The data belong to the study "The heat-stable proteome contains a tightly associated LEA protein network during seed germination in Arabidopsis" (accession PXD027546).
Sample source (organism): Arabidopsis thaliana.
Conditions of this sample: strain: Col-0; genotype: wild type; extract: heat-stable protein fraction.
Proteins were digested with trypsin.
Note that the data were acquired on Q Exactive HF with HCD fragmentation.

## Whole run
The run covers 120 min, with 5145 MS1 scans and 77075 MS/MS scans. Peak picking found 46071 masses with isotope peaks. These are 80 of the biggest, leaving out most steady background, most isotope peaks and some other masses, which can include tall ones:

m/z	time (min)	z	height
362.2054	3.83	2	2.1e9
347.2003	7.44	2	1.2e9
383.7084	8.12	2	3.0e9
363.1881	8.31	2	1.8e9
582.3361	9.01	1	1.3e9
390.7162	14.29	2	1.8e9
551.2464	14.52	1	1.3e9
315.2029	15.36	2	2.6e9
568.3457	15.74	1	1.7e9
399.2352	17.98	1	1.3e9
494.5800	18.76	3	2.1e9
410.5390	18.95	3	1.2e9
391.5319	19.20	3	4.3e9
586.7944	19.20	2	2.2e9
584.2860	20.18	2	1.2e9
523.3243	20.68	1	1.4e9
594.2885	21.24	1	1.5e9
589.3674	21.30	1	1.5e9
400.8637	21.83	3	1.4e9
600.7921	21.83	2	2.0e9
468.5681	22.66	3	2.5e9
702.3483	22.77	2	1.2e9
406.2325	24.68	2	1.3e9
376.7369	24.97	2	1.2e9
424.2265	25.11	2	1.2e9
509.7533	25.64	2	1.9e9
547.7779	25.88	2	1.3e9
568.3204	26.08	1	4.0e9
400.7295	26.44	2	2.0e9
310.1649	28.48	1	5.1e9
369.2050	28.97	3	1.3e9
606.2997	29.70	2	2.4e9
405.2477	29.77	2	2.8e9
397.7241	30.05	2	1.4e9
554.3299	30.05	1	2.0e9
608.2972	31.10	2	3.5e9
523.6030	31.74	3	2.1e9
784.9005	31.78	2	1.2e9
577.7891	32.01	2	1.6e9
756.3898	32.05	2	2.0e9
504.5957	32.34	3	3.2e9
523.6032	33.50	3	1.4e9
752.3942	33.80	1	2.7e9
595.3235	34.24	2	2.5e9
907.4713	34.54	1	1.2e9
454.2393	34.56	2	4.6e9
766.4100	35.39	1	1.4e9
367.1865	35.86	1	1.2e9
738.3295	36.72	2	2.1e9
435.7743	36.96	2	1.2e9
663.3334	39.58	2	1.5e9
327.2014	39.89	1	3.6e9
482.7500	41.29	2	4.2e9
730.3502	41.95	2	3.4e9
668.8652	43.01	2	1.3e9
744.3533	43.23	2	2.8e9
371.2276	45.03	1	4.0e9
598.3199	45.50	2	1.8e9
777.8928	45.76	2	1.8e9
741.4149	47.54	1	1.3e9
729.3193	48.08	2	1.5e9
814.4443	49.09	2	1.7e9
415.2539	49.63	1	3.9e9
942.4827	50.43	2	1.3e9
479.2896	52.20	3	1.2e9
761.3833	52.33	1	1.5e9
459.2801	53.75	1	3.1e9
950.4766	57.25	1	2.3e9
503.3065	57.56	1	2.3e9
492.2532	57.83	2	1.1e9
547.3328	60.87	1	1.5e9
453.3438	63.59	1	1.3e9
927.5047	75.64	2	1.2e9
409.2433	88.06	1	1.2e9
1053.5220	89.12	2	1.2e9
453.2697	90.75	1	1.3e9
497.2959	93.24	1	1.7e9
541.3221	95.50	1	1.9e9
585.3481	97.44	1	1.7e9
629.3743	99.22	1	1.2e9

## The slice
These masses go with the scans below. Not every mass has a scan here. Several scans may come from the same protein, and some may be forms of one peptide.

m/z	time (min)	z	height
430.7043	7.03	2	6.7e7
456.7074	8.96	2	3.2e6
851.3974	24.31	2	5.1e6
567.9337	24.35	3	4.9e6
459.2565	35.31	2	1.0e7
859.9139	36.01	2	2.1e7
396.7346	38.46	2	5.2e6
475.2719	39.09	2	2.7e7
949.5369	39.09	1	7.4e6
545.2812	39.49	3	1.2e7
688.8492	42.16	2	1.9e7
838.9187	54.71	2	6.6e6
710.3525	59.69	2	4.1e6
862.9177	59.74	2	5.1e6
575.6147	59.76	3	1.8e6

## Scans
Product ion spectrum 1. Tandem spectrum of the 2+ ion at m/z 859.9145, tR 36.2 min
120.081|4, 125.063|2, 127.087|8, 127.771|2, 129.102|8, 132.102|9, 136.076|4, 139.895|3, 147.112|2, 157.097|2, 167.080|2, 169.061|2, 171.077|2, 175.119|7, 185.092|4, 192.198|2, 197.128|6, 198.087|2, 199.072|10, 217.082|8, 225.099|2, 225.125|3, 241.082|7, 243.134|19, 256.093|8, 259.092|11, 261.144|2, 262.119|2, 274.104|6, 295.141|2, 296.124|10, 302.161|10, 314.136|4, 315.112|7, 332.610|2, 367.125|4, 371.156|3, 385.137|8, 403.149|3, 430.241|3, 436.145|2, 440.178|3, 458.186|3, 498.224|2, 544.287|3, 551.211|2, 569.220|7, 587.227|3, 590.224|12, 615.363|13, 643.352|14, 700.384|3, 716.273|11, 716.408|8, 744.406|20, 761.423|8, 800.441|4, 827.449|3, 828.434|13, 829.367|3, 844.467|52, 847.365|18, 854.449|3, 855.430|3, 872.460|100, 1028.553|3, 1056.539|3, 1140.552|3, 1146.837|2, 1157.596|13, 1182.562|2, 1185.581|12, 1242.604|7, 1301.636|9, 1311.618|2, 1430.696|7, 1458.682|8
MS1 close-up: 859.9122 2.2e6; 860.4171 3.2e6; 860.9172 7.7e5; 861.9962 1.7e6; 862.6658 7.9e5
Putative peptide: RSVSGGVTQPSEGSEEL [0.99]
Protein: hypothetical protein (AN1_LOCUS1815, A0A654EBA5)
Assigned peaks: 132.102 y1, 261.144 y2, 847.365 y8, 430.241 b4, 544.287 b6, 643.352 b7, 744.406 b8, 872.460 b9, 1056.539 b11, 1185.581 b12, 1242.604 b13, 1458.682 b15, 243.134 y2-H2O, 829.367 y8-H2O, 854.449 b9-H2O, 855.430 b9-NH3, 1311.618 b14-H2O, 716.408 a8, 844.467 a9, 1028.553 a11, 1157.596 a12, 256.093 int SEG-H2O, 274.104 int SEG, 296.124 int PSE-H2O, 314.136 int PSE, 371.156 int PSEG, 403.149 int EGSE, 458.186 int PSEGS, 587.227 int PSEGSE

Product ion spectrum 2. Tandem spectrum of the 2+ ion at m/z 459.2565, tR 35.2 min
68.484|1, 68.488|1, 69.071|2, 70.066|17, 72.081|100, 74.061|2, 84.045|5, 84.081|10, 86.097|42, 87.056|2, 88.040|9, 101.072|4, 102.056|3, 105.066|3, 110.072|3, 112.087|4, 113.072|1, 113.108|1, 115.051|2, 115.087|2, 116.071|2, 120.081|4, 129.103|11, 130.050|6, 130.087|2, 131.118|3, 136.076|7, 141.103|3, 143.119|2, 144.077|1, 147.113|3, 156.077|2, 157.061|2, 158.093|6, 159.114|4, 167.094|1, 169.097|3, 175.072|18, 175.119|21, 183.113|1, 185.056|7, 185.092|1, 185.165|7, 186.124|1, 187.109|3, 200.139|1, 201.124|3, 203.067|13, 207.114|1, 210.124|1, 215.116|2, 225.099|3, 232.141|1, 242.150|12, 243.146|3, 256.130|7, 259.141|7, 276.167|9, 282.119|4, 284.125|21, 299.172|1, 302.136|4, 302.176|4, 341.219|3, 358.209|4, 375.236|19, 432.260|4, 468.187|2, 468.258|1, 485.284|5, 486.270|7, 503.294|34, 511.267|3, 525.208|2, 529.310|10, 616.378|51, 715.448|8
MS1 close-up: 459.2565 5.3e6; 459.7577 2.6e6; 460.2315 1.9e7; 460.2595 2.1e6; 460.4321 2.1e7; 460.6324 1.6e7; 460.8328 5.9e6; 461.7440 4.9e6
Putative peptide: DSVLQVTR [0.99]
Protein: Early nodulin-like protein 15 (ENODL15, Q9SZ51) (or a close relative)
Assigned peaks: 175.119 y1, 276.167 y2, 375.236 y3, 503.294 y4, 616.378 y5, 715.448 y6, 203.067 b2, 302.136 b3, 158.093 y1-NH3, 259.141 y2-NH3, 358.209 y3-NH3, 485.284 y4-H2O, 486.270 y4-NH3, 243.146 y4-H2O(2+), 185.056 b2-H2O, 284.125 b3-H2O, 88.040 a1, 175.072 a2, 159.114 int SV-CO, 169.097 int SV-H2O, 183.113 int VT-H2O, 187.109 int SV, 201.124 int VT, 242.150 int LQ, 341.219 int VLQ, 72.081 imm V, 74.061 imm T, 84.045 imm Q-NH3, 86.097 imm L/I, 101.072 imm Q, 112.087 imm R-NH3

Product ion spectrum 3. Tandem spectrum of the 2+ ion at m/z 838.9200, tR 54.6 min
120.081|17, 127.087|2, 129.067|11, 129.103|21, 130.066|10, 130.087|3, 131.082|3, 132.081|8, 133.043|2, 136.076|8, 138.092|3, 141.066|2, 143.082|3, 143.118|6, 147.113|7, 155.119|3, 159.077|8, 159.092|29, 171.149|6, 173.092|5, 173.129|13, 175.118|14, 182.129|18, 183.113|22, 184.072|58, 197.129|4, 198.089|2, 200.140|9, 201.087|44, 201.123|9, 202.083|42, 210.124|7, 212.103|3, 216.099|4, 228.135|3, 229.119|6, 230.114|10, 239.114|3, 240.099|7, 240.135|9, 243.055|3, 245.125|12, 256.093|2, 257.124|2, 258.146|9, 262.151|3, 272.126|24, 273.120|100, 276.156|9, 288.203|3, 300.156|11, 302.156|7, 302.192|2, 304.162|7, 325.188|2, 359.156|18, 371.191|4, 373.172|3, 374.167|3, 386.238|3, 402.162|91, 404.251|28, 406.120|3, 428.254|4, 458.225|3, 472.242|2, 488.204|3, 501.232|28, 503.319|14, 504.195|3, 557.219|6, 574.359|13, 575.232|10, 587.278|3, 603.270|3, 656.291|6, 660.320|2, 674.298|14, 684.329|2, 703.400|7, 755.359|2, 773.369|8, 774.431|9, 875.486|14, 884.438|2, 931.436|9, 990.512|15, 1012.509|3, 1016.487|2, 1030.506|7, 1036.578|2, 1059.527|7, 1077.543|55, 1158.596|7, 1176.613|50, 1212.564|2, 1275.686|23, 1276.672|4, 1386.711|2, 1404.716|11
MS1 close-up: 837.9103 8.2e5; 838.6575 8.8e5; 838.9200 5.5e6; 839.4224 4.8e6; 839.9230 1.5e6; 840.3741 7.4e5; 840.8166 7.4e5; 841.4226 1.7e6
Putative peptide: [+43.0058]-SAAEVVSDTAEAVKEK [0.90]
Protein: hypothetical protein (AN1_LOCUS1815, A0A654EBA5)
Assigned peaks: 147.113 y1, 276.156 y2, 404.251 y3, 503.319 y4, 574.359 y5, 703.400 y6, 774.431 y7, 875.486 y8, 990.512 y9, 1077.543 y10, 1176.613 y11, 1275.686 y12, 1404.716 y13, 202.083 b2, 273.120 b3, 402.162 b4, 501.232 b5, 129.103 y1-H2O, 130.087 y1-NH3, 258.146 y2-H2O, 386.238 y3-H2O, 1059.527 y10-H2O, 1158.596 y11-H2O, 1386.711 y13-H2O, 184.072 b2-H2O, 245.125 a3, 374.167 a4, 143.082 int AA, 173.092 int TA, 201.087 int AE, 201.123 int EV-CO, 229.119 int EV, 272.126 int AAE, 300.156 int AEV, 371.191 int AAEV, 373.172 int TAEA, 428.254 int EAVK

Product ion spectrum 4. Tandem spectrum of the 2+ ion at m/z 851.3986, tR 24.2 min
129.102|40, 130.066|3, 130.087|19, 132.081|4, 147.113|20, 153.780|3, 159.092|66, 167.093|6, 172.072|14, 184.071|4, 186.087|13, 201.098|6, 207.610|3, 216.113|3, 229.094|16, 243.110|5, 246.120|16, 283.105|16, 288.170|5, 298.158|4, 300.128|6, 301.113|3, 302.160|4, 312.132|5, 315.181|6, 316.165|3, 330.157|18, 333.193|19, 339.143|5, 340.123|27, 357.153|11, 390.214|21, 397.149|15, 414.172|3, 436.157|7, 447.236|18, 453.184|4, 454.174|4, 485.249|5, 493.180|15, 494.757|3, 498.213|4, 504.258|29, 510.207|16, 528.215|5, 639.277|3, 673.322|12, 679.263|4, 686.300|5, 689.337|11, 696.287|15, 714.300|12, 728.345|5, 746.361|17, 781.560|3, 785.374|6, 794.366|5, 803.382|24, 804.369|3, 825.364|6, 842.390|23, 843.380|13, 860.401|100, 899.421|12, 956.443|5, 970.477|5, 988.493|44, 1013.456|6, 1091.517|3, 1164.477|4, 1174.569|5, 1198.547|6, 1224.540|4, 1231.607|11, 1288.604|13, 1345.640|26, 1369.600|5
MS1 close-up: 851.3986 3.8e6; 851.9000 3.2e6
Putative peptide: GGGGQGGGWKGGGGQGGGWK [0.99]
Protein: Glycine-rich protein family (MJE4.15, Q9FJS3)
Assigned peaks: 147.113 y1, 333.193 y2, 390.214 y3, 447.236 y4, 504.258 y5, 689.337 y7, 746.361 y8, 803.382 y9, 860.401 y10, 988.493 y11, 494.757 y11(2+), 1174.569 y12, 1231.607 y13, 1288.604 y14, 1345.640 y15, 673.322 y15(2+), 794.366 y18(2+), 172.072 b3, 229.094 b4, 357.153 b5, 414.172 b6, 528.215 b8, 714.300 b9, 842.390 b10, 899.421 b11, 956.443 b12, 1013.456 b13, 1198.547 b15, 1369.600 b18, 129.102 y1-H2O, 130.087 y1-NH3, 315.181 y2-H2O, 316.165 y2-NH3, 843.380 y10-NH3, 339.143 b5-H2O, 340.123 b5-NH3, 397.149 b6-NH3, 453.184 b7-H2O, 454.174 b7-NH3, 510.207 b8-H2O, 696.287 b9-H2O, 825.364 b10-NH3, 201.098 a4, 686.300 a9, 186.087 int GQ, 243.110 int GGQ, 159.092 imm W

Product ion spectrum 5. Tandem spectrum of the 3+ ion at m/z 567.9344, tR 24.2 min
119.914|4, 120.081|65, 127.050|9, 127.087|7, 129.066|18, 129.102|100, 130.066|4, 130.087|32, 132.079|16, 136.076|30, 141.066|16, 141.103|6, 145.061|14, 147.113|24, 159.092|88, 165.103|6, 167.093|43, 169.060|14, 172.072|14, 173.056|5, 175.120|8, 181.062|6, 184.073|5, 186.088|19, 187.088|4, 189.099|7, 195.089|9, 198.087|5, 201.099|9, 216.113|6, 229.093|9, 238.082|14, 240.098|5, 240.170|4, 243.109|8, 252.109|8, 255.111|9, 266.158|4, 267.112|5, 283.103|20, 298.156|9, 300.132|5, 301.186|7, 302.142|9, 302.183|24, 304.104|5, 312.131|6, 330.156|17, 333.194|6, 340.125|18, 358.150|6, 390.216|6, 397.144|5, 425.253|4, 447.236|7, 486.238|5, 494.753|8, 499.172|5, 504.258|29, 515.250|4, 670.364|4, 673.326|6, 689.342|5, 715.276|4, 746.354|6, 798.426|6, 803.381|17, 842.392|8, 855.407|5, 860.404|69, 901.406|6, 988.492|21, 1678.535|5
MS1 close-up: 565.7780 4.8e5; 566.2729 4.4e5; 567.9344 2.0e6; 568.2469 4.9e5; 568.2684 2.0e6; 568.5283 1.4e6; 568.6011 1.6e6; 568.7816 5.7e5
Same neutral mass as scan 4, in a different charge state and at about the same time. Shared peaks include that scan's y5, y7, y8, y9, y10, y11, y11(2+) and y15(2+).
Putative peptide: GGGGQGGGWKGGGGQGGGWK [0.99]
Protein: Glycine-rich protein family (MJE4.15, Q9FJS3)
Assigned peaks: 147.113 y1, 333.194 y2, 390.216 y3, 447.236 y4, 504.258 y5, 689.342 y7, 746.354 y8, 803.381 y9, 860.404 y10, 988.492 y11, 494.753 y11(2+), 673.326 y15(2+), 172.072 b3, 229.093 b4, 842.392 b10, 129.102 y1-H2O, 130.087 y1-NH3, 486.238 y11-NH3(2+), 340.125 b5-NH3, 397.144 b6-NH3, 201.099 a4, 243.109 int GGQ, 300.132 int GGGQ, 358.150 int GGGW, 159.092 imm W

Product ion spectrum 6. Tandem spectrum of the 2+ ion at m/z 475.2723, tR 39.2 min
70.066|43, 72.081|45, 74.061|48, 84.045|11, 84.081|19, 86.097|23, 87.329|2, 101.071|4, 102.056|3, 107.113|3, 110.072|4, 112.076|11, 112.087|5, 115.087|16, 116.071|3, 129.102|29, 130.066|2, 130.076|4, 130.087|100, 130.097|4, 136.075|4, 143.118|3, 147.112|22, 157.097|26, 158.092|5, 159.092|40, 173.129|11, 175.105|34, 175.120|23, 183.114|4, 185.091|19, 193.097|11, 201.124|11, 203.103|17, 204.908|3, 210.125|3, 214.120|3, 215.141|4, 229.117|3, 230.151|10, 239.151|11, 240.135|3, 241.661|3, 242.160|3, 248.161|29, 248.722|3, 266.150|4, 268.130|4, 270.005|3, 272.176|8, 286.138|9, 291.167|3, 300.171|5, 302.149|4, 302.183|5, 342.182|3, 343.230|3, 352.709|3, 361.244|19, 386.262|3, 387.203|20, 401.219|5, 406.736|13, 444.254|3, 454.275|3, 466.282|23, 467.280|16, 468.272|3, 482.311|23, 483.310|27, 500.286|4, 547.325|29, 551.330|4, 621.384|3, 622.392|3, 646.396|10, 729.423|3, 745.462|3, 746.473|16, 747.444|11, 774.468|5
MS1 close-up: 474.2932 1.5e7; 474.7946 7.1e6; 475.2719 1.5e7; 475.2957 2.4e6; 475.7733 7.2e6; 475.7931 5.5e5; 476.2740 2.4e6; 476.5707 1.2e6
Putative peptide: TTTVWLTK [0.99]
Protein: hypothetical protein (AN1_LOCUS1815, A0A654EBA5)
Assigned peaks: 147.112 y1, 248.161 y2, 361.244 y3, 547.325 y4, 646.396 y5, 747.444 y6, 203.103 b2, 129.102 y1-H2O, 130.087 y1-NH3, 230.151 y2-H2O, 343.230 y3-H2O, 729.423 y6-H2O, 185.091 b2-H2O, 286.138 b3-H2O, 74.061 a1, 175.105 a2, 173.129 int TV-CO, 183.114 int TV-H2O, 201.124 int TV, 215.141 int LT, 272.176 int WL-CO, 300.171 int WL, 387.203 int TVW, 401.219 int WLT, 500.286 int TVWL, 72.081 imm V, 84.081 imm K-NH3, 86.097 imm L/I, 159.092 imm W

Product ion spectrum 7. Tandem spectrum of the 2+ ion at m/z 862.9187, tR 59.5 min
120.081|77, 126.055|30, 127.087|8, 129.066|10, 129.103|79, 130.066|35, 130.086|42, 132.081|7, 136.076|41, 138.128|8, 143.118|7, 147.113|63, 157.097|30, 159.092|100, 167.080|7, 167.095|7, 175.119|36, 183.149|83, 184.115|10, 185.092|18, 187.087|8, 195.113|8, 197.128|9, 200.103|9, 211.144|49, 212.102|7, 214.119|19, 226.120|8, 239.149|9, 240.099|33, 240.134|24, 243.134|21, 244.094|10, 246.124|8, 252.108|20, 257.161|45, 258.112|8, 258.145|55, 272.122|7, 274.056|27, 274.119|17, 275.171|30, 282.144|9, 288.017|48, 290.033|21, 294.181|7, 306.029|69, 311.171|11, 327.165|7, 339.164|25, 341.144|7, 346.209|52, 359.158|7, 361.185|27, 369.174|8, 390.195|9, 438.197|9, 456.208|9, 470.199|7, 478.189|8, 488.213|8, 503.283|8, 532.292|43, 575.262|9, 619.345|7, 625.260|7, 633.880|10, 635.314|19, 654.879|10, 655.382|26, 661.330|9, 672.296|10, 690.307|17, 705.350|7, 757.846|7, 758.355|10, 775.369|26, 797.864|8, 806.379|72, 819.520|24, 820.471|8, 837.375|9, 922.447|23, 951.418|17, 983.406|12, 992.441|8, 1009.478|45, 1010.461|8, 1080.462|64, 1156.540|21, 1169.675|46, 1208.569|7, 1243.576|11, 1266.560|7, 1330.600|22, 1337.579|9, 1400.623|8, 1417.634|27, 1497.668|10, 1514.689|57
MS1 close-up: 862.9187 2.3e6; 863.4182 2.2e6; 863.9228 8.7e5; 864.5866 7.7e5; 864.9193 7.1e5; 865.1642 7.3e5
Putative peptide: IPPSSSFSFNEWAQK [0.99]
Protein: Early nodulin-like protein 15 (ENODL15, Q9SZ51)
Assigned peaks: 147.113 y1, 275.171 y2, 346.209 y3, 532.292 y4, 661.330 y5, 775.369 y6, 922.447 y7, 1009.478 y8, 1156.540 y9, 1243.576 y10, 1330.600 y11, 1417.634 y12, 1514.689 y13, 757.846 y13(2+), 806.379 y14(2+), 211.144 b2, 129.103 y1-H2O, 130.086 y1-NH3, 257.161 y2-H2O, 258.145 y2-NH3, 758.355 y6-NH3, 992.441 y8-NH3, 1400.623 y12-NH3, 1497.668 y13-NH3, 797.864 y14-NH3(2+), 183.149 a2, 157.097 int PS-CO, 167.080 int PS-H2O, 185.092 int PS, 195.113 int PP, 200.103 int AQ, 244.094 int NE, 272.122 int PSS, 282.144 int PPS, 359.158 int PSSS, 369.174 int PPSS, 456.208 int PPSSS, 478.189 int SFNE, 120.081 imm F, 159.092 imm W

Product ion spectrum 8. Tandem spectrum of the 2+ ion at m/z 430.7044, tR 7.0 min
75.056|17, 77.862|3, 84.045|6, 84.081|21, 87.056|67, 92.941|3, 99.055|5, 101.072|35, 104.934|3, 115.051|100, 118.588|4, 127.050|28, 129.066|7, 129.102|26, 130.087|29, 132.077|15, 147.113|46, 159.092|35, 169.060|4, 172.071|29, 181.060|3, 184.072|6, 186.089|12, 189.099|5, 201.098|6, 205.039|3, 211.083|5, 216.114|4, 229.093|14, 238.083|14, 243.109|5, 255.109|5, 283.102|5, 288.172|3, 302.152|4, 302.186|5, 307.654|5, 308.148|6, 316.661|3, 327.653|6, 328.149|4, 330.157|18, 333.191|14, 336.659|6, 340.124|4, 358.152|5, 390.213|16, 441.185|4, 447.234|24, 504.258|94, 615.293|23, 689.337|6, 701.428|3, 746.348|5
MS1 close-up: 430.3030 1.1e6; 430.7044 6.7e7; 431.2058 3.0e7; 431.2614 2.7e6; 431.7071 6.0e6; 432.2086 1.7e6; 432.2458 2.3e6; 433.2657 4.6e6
Against scan 5, this peptide measures about 841.39 Da lighter. The peaks in common include scan 5's b3, b4, y1, y2, y3, y4, y5 and y7.
Putative peptide: GGGGQGGGWK [0.99]
Protein: Glycine-rich protein family (MJE4.15, Q9FJS3)
Assigned peaks: 147.113 y1, 333.191 y2, 390.213 y3, 447.234 y4, 504.258 y5, 316.661 y6(2+), 689.337 y7, 115.051 b2, 172.071 b3, 229.093 b4, 129.102 y1-H2O, 130.087 y1-NH3, 615.293 y6-NH3, 308.148 y6-NH3(2+), 336.659 y7-NH3(2+), 211.083 b4-H2O, 340.124 b5-NH3, 87.056 a2, 201.098 a4, 186.089 int GQ, 243.109 int GGQ, 358.152 int GGGW, 84.045 imm Q-NH3, 84.081 imm K-NH3, 101.072 imm Q, 159.092 imm W

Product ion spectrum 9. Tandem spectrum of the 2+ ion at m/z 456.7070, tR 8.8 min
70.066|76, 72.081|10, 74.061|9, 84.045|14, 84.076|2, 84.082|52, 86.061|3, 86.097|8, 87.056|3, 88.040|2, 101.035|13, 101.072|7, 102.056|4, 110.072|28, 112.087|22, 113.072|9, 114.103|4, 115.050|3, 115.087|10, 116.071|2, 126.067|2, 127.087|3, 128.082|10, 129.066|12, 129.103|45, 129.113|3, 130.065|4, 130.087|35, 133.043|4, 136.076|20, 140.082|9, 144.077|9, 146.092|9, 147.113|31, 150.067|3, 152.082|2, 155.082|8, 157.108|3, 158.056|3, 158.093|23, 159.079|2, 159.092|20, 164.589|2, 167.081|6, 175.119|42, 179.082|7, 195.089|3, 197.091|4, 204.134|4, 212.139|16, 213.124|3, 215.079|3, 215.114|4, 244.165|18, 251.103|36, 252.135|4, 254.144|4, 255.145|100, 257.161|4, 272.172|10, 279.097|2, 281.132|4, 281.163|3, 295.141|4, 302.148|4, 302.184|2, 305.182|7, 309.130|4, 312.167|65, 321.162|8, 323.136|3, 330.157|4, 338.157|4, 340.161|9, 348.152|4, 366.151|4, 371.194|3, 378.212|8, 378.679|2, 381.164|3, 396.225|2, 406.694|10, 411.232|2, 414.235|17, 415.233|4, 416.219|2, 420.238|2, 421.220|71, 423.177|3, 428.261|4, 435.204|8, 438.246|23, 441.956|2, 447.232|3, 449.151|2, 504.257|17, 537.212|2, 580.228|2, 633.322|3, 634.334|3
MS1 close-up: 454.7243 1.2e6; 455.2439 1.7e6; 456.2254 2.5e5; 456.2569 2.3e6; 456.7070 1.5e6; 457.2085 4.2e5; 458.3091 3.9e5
Putative peptide: [+43.0058]-GGGGHGGGWK [0.65]
Protein: Glycine-rich protein family (MJE4.15, Q9FJS3), if the peptide is right
Assigned peaks: 147.113 y1, 447.232 y4, 504.257 y5, 321.162 y6(2+), 406.694 y9(2+), 101.035 b1, 158.056 b2, 215.079 b3, 580.228 b8, 129.103 y1-H2O, 130.087 y1-NH3, 84.082 imm K-NH3, 110.072 imm H, 159.092 imm W

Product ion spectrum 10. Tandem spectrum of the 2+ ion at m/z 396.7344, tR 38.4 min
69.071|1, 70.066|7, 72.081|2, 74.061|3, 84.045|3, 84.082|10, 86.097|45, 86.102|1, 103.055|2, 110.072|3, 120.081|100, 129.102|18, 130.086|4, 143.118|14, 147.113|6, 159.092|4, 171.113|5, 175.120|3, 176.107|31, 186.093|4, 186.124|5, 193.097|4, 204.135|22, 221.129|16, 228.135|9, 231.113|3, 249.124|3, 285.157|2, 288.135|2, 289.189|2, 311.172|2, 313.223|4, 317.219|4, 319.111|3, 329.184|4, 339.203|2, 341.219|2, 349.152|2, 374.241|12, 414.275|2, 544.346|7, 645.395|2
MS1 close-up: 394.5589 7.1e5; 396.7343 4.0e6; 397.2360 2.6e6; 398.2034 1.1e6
Putative peptide: FTGIGIGK [0.99]
Protein: Uncharacterized GPI-anchored protein At3g06035 (At3g06035, Q84MC0)
Assigned peaks: 147.113 y1, 204.135 y2, 317.219 y3, 374.241 y4, 544.346 y6, 645.395 y7, 249.124 b2, 129.102 y1-H2O, 130.086 y1-NH3, 186.124 y2-H2O, 231.113 b2-H2O, 288.135 b3-H2O, 221.129 a2, 143.118 int GI-CO, 171.113 int GI, 228.135 int GIG, 329.184 int TGIG, 341.219 int GIGI, 74.061 imm T, 84.082 imm K-NH3, 86.097 imm L/I, 120.081 imm F

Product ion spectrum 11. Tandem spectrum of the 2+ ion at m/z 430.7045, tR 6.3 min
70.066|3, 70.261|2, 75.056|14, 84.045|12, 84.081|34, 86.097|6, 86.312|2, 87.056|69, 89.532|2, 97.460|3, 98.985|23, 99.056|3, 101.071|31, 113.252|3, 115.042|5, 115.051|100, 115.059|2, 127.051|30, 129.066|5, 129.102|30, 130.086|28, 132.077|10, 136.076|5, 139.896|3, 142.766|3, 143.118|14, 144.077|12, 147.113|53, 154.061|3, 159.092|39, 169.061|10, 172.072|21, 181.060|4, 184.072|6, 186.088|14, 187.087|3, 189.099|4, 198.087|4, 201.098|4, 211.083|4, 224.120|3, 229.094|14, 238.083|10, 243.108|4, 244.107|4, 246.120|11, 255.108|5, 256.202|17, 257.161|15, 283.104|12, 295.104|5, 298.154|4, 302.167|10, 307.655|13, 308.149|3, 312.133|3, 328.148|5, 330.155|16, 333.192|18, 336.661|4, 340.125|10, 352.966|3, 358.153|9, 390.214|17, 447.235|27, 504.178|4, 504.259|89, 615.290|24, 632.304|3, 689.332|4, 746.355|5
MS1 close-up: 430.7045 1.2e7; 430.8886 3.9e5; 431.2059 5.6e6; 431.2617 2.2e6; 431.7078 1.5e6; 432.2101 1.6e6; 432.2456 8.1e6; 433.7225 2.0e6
The same precursor as scan 8. The peaks in common include that scan's b3, b4, y1, y2, y3, y4, y5 and y7.
Putative peptide: GGGGQGGGWK [0.99]
Protein: Glycine-rich protein family (MJE4.15, Q9FJS3)
Assigned peaks: 147.113 y1, 333.192 y2, 390.214 y3, 447.235 y4, 504.259 y5, 689.332 y7, 746.355 y8, 115.051 b2, 172.072 b3, 229.094 b4, 129.102 y1-H2O, 130.086 y1-NH3, 615.290 y6-NH3, 308.149 y6-NH3(2+), 336.661 y7-NH3(2+), 154.061 b3-H2O, 211.083 b4-H2O, 340.125 b5-NH3, 87.056 a2, 144.077 a3, 201.098 a4, 186.088 int GQ, 243.108 int GGQ, 244.107 int GW, 358.153 int GGGW, 84.045 imm Q-NH3, 84.081 imm K-NH3, 101.071 imm Q, 159.092 imm W

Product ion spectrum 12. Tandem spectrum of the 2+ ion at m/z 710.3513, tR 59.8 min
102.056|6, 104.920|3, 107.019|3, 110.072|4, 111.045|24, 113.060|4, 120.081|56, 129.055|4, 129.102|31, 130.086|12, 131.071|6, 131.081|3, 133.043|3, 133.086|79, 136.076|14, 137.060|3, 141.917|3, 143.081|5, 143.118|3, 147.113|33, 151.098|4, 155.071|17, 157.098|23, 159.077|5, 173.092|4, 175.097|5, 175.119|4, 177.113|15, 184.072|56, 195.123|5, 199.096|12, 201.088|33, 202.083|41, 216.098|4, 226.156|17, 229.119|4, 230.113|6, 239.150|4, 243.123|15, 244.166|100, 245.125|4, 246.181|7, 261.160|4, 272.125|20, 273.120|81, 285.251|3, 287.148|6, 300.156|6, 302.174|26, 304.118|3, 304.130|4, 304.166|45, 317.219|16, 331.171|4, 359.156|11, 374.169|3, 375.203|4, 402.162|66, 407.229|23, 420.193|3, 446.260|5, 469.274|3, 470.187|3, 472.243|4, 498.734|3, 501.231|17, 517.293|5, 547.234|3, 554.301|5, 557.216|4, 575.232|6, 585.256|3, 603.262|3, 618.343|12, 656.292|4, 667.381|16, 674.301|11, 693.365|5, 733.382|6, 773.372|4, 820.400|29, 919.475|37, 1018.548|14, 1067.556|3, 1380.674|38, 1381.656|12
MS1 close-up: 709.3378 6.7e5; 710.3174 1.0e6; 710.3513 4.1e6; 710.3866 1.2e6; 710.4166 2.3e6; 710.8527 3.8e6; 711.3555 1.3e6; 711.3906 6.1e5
Against scan 3, this peptide measures about 257.14 Da lighter. The peaks in common include that scan's b2, b3, b4, b5 and y1. Shifted by that mass: scan 3's y4 to 246.181 (y2 here), y5 to 317.219 (y3 here), y6 to 446.260 (y4 here), y7 to 517.293 (y5 here), y8 to 618.343 (y6 here).
Putative peptide: [+43.0058]-SAAEVVSDTAEAVK [0.90]
Protein: hypothetical protein (AN1_LOCUS1815, A0A654EBA5)
Assigned peaks: 147.113 y1, 246.181 y2, 317.219 y3, 446.260 y4, 517.293 y5, 618.343 y6, 733.382 y7, 820.400 y8, 919.475 y9, 1018.548 y10, 202.083 b2, 273.120 b3, 402.162 b4, 501.231 b5, 129.102 y1-H2O, 130.086 y1-NH3, 184.072 b2-H2O, 245.125 a3, 374.169 a4, 272.125 int AAE, 300.156 int AEV, 102.056 imm E

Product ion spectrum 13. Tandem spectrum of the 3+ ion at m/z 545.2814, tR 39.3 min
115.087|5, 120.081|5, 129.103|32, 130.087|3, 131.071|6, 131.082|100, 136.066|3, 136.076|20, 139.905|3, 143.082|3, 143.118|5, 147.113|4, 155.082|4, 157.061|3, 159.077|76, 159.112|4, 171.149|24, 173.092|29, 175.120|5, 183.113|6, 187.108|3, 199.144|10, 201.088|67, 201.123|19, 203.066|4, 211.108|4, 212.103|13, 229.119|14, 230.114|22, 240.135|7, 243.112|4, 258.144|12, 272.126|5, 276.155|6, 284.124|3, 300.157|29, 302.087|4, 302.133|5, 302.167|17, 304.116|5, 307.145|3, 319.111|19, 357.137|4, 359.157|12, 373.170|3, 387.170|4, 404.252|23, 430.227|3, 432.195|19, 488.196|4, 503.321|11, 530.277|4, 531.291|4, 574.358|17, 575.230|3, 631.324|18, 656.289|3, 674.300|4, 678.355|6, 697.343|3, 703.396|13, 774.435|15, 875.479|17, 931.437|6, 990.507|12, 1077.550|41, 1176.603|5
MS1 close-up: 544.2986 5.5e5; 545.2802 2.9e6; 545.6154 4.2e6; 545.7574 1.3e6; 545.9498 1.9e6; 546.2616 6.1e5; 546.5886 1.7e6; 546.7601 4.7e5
Compared with scan 3, the neutral mass is about 43.00 Da lighter. Shared peaks include that scan's y4, y5, y6, y7, y8, y9, y10 and y11. Shifted by that mass: that scan's b2 to 159.077, b3 to 230.114, b4 to 359.157.
Putative peptide: SAAEVVSDTAEAVKEK [0.99]
Protein: hypothetical protein (AN1_LOCUS1815, A0A654EBA5)
Assigned peaks: 147.113 y1, 276.155 y2, 404.252 y3, 503.321 y4, 574.358 y5, 703.396 y6, 774.435 y7, 875.479 y8, 990.507 y9, 1077.550 y10, 1176.603 y11, 159.077 b2, 230.114 b3, 359.157 b4, 931.437 b10, 129.103 y1-H2O, 130.087 y1-NH3, 258.144 y2-H2O, 530.277 y10-H2O(2+), 212.103 b3-H2O, 131.082 a2, 115.087 int AA-CO, 143.082 int AA, 155.082 int TA-H2O, 159.112 int VS-CO, 171.149 int VV-CO, 173.092 int TA, 187.108 int VS, 199.144 int VV, 201.088 int AE, 201.123 int EV-CO, 203.066 int SD, 211.108 int EV-H2O, 229.119 int EV, 272.126 int AAE, 284.124 int VSD-H2O, 300.157 int AEV, 302.133 int VSD, 304.116 int SDT, 373.170 int TAEA

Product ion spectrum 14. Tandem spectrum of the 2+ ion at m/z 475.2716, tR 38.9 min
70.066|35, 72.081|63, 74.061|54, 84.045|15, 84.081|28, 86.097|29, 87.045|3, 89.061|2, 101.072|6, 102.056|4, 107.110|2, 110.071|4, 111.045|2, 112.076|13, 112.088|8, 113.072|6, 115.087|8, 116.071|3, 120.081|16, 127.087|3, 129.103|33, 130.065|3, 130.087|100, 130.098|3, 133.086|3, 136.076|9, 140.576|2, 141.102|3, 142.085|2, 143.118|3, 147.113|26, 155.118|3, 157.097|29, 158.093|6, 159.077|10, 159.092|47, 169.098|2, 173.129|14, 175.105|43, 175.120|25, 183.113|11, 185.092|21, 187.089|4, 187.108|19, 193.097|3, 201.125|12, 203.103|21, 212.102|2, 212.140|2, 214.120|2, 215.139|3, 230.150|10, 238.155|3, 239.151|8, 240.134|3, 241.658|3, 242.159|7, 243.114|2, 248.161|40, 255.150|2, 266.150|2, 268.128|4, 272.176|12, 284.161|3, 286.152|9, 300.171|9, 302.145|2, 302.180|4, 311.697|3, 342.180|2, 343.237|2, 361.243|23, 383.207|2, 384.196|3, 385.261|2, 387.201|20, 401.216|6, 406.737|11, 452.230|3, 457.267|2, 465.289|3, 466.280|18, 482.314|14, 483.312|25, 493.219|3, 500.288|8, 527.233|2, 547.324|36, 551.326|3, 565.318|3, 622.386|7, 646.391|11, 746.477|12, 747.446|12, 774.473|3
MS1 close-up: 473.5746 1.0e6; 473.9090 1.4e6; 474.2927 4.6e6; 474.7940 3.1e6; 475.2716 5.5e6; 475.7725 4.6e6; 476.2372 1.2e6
The same precursor as scan 6 and at about the same time. The peaks in common include that scan's b2, y1, y2, y3, y4, y5 and y6.
Putative peptide: TTTVWLTK [0.99]
Protein: hypothetical protein (AN1_LOCUS1815, A0A654EBA5)
Assigned peaks: 147.113 y1, 248.161 y2, 361.243 y3, 547.324 y4, 646.391 y5, 747.446 y6, 203.103 b2, 129.103 y1-H2O, 130.087 y1-NH3, 230.150 y2-H2O, 343.237 y3-H2O, 185.092 b2-H2O, 74.061 a1, 175.105 a2, 173.129 int TV-CO, 183.113 int TV-H2O, 201.125 int TV, 215.139 int LT, 272.176 int WL-CO, 300.171 int WL, 383.207 int WLT-H2O, 387.201 int TVW, 401.216 int WLT, 500.288 int TVWL, 72.081 imm V, 84.081 imm K-NH3, 86.097 imm L/I, 159.092 imm W

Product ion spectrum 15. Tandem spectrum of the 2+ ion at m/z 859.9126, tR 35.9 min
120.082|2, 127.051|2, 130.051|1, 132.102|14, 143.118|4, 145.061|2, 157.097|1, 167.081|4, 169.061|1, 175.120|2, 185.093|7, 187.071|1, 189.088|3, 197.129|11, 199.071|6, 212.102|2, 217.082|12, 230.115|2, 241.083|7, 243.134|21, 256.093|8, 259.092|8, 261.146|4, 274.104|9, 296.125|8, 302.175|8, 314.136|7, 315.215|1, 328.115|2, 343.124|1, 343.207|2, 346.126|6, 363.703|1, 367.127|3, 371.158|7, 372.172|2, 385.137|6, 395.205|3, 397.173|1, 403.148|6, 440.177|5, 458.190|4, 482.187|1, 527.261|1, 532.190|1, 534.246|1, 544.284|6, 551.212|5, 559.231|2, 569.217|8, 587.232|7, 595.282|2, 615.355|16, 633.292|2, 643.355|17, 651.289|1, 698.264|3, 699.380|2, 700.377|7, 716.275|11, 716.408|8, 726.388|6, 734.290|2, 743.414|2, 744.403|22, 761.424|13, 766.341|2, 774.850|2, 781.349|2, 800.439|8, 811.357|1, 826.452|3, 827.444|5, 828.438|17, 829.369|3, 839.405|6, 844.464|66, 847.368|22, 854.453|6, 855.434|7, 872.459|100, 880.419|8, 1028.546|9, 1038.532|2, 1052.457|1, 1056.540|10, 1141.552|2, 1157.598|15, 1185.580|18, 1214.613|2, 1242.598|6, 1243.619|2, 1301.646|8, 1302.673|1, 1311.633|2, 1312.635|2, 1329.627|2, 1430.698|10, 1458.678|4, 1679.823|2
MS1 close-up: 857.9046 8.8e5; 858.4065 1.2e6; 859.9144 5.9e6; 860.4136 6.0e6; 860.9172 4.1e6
The same precursor as scan 1 and at about the same time. Recurring here: that scan's b9, b11, b12, b13, b15, y1, y2 and y8.
Putative peptide: RSVSGGVTQPSEGSEEL [0.99]
Protein: hypothetical protein (AN1_LOCUS1815, A0A654EBA5)
Assigned peaks: 132.102 y1, 261.146 y2, 534.246 y5, 847.368 y8, 343.207 b3, 544.284 b6, 643.355 b7, 744.403 b8, 872.459 b9, 1056.540 b11, 1185.580 b12, 1242.598 b13, 1329.627 b14, 1458.678 b15, 243.134 y2-H2O, 372.172 y3-H2O, 829.369 y8-H2O, 527.261 b6-NH3, 726.388 b8-H2O, 363.703 b8-H2O(2+), 854.453 b9-H2O, 855.434 b9-NH3, 1038.532 b11-H2O, 1311.633 b14-H2O, 1312.635 b14-NH3, 315.215 a3, 615.355 a7, 716.408 a8, 844.464 a9, 1028.546 a11, 1157.598 a12, 1214.613 a13, 1301.646 a14, 256.093 int SEG-H2O, 274.104 int SEG, 296.125 int PSE-H2O, 314.136 int PSE, 328.115 int SEE-H2O, 346.126 int SEE, 371.158 int PSEG, 403.148 int EGSE, 458.190 int PSEGS, 587.232 int PSEGSE

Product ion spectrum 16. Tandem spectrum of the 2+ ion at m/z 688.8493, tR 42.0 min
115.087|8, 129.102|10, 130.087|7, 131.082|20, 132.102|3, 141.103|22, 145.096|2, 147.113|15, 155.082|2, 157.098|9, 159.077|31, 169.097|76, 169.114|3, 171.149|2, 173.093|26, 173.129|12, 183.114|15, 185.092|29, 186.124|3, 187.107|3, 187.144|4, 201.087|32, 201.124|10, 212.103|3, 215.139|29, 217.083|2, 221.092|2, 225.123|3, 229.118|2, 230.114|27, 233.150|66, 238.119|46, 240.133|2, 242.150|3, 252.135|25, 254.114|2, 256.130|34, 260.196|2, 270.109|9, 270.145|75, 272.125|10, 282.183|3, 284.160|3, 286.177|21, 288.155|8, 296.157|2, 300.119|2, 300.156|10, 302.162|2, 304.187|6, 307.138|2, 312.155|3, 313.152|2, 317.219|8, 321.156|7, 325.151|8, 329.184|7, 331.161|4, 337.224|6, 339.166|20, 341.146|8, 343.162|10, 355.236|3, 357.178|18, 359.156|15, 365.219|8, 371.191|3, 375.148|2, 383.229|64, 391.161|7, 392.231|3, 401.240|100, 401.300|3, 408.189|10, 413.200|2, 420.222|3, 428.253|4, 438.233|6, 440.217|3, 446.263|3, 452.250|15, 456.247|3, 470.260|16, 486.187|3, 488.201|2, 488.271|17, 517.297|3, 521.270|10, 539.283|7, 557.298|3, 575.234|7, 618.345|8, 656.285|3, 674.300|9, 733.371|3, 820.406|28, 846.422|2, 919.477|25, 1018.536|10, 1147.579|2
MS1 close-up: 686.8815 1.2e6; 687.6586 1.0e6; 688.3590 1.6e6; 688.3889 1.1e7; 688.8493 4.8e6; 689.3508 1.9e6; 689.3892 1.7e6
Against scan 12, this peptide measures about 43.00 Da lighter. The peaks in common include scan 12's y3, y4, y5, y6, y7, y8, y9 and y10. Shifted by that mass: that scan's b2 to 159.077, b3 to 230.114, b4 to 359.156.
Putative peptide: SAAEVVSDTAEAVK [0.99]
Protein: hypothetical protein (AN1_LOCUS1815, A0A654EBA5)
Assigned peaks: 147.113 y1, 317.219 y3, 446.263 y4, 517.297 y5, 618.345 y6, 733.371 y7, 820.406 y8, 919.477 y9, 1018.536 y10, 1147.579 y11, 159.077 b2, 230.114 b3, 359.156 b4, 557.298 b6, 129.102 y1-H2O, 130.087 y1-NH3, 428.253 y4-H2O, 212.103 b3-H2O, 341.146 b4-H2O, 440.217 b5-H2O, 539.283 b6-H2O, 131.082 a2, 331.161 a4

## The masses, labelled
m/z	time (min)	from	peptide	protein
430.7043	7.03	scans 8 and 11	GGGGQGGGWK	MJE4.15
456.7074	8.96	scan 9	[+43.0058]-GGGGHGGGWK (uncertain)	MJE4.15, if the peptide is right
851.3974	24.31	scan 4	GGGGQGGGWKGGGGQGGGWK	MJE4.15
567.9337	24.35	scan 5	GGGGQGGGWKGGGGQGGGWK	MJE4.15
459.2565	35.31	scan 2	DSVLQVTR	ENODL15 (or a close relative)
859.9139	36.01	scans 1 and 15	RSVSGGVTQPSEGSEEL	hypothetical protein (A0A654EBA5)
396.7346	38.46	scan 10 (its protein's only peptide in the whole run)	FTGIGIGK	At3g06035 (rests on one peptide)
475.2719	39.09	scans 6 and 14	TTTVWLTK	hypothetical protein (A0A654EBA5)
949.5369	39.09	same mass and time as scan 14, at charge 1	TTTVWLTK	hypothetical protein (A0A654EBA5)
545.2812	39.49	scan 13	SAAEVVSDTAEAVKEK	hypothetical protein (A0A654EBA5)
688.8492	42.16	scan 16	SAAEVVSDTAEAVK	hypothetical protein (A0A654EBA5)
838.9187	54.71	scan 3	[+43.0058]-SAAEVVSDTAEAVKEK	hypothetical protein (A0A654EBA5)
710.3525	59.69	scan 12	[+43.0058]-SAAEVVSDTAEAVK	hypothetical protein (A0A654EBA5)
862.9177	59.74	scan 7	IPPSSSFSFNEWAQK	ENODL15
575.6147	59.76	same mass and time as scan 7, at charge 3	IPPSSSFSFNEWAQK	ENODL15

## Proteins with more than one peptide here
- Scans 1, 3, 6, 12, 13, 14, 15 and 16: 4 peptides of hypothetical protein (AN1_LOCUS1815, A0A654EBA5). These scans cover residues 46-53, 118-133 and 136-152 of its 152 residues.
- Scans 2 and 7: 2 peptides of Early nodulin-like protein 15 (ENODL15, Q9SZ51). These scans cover residues 38-52 and 70-77 of its 177 residues. 1 of the peptides could also come from a close relative.
- Scans 4, 5, 8 and 11: 2 peptides of Glycine-rich protein family (MJE4.15, Q9FJS3). These scans cover residues 176-195 of its 343 residues. Scan 9 may belong here too.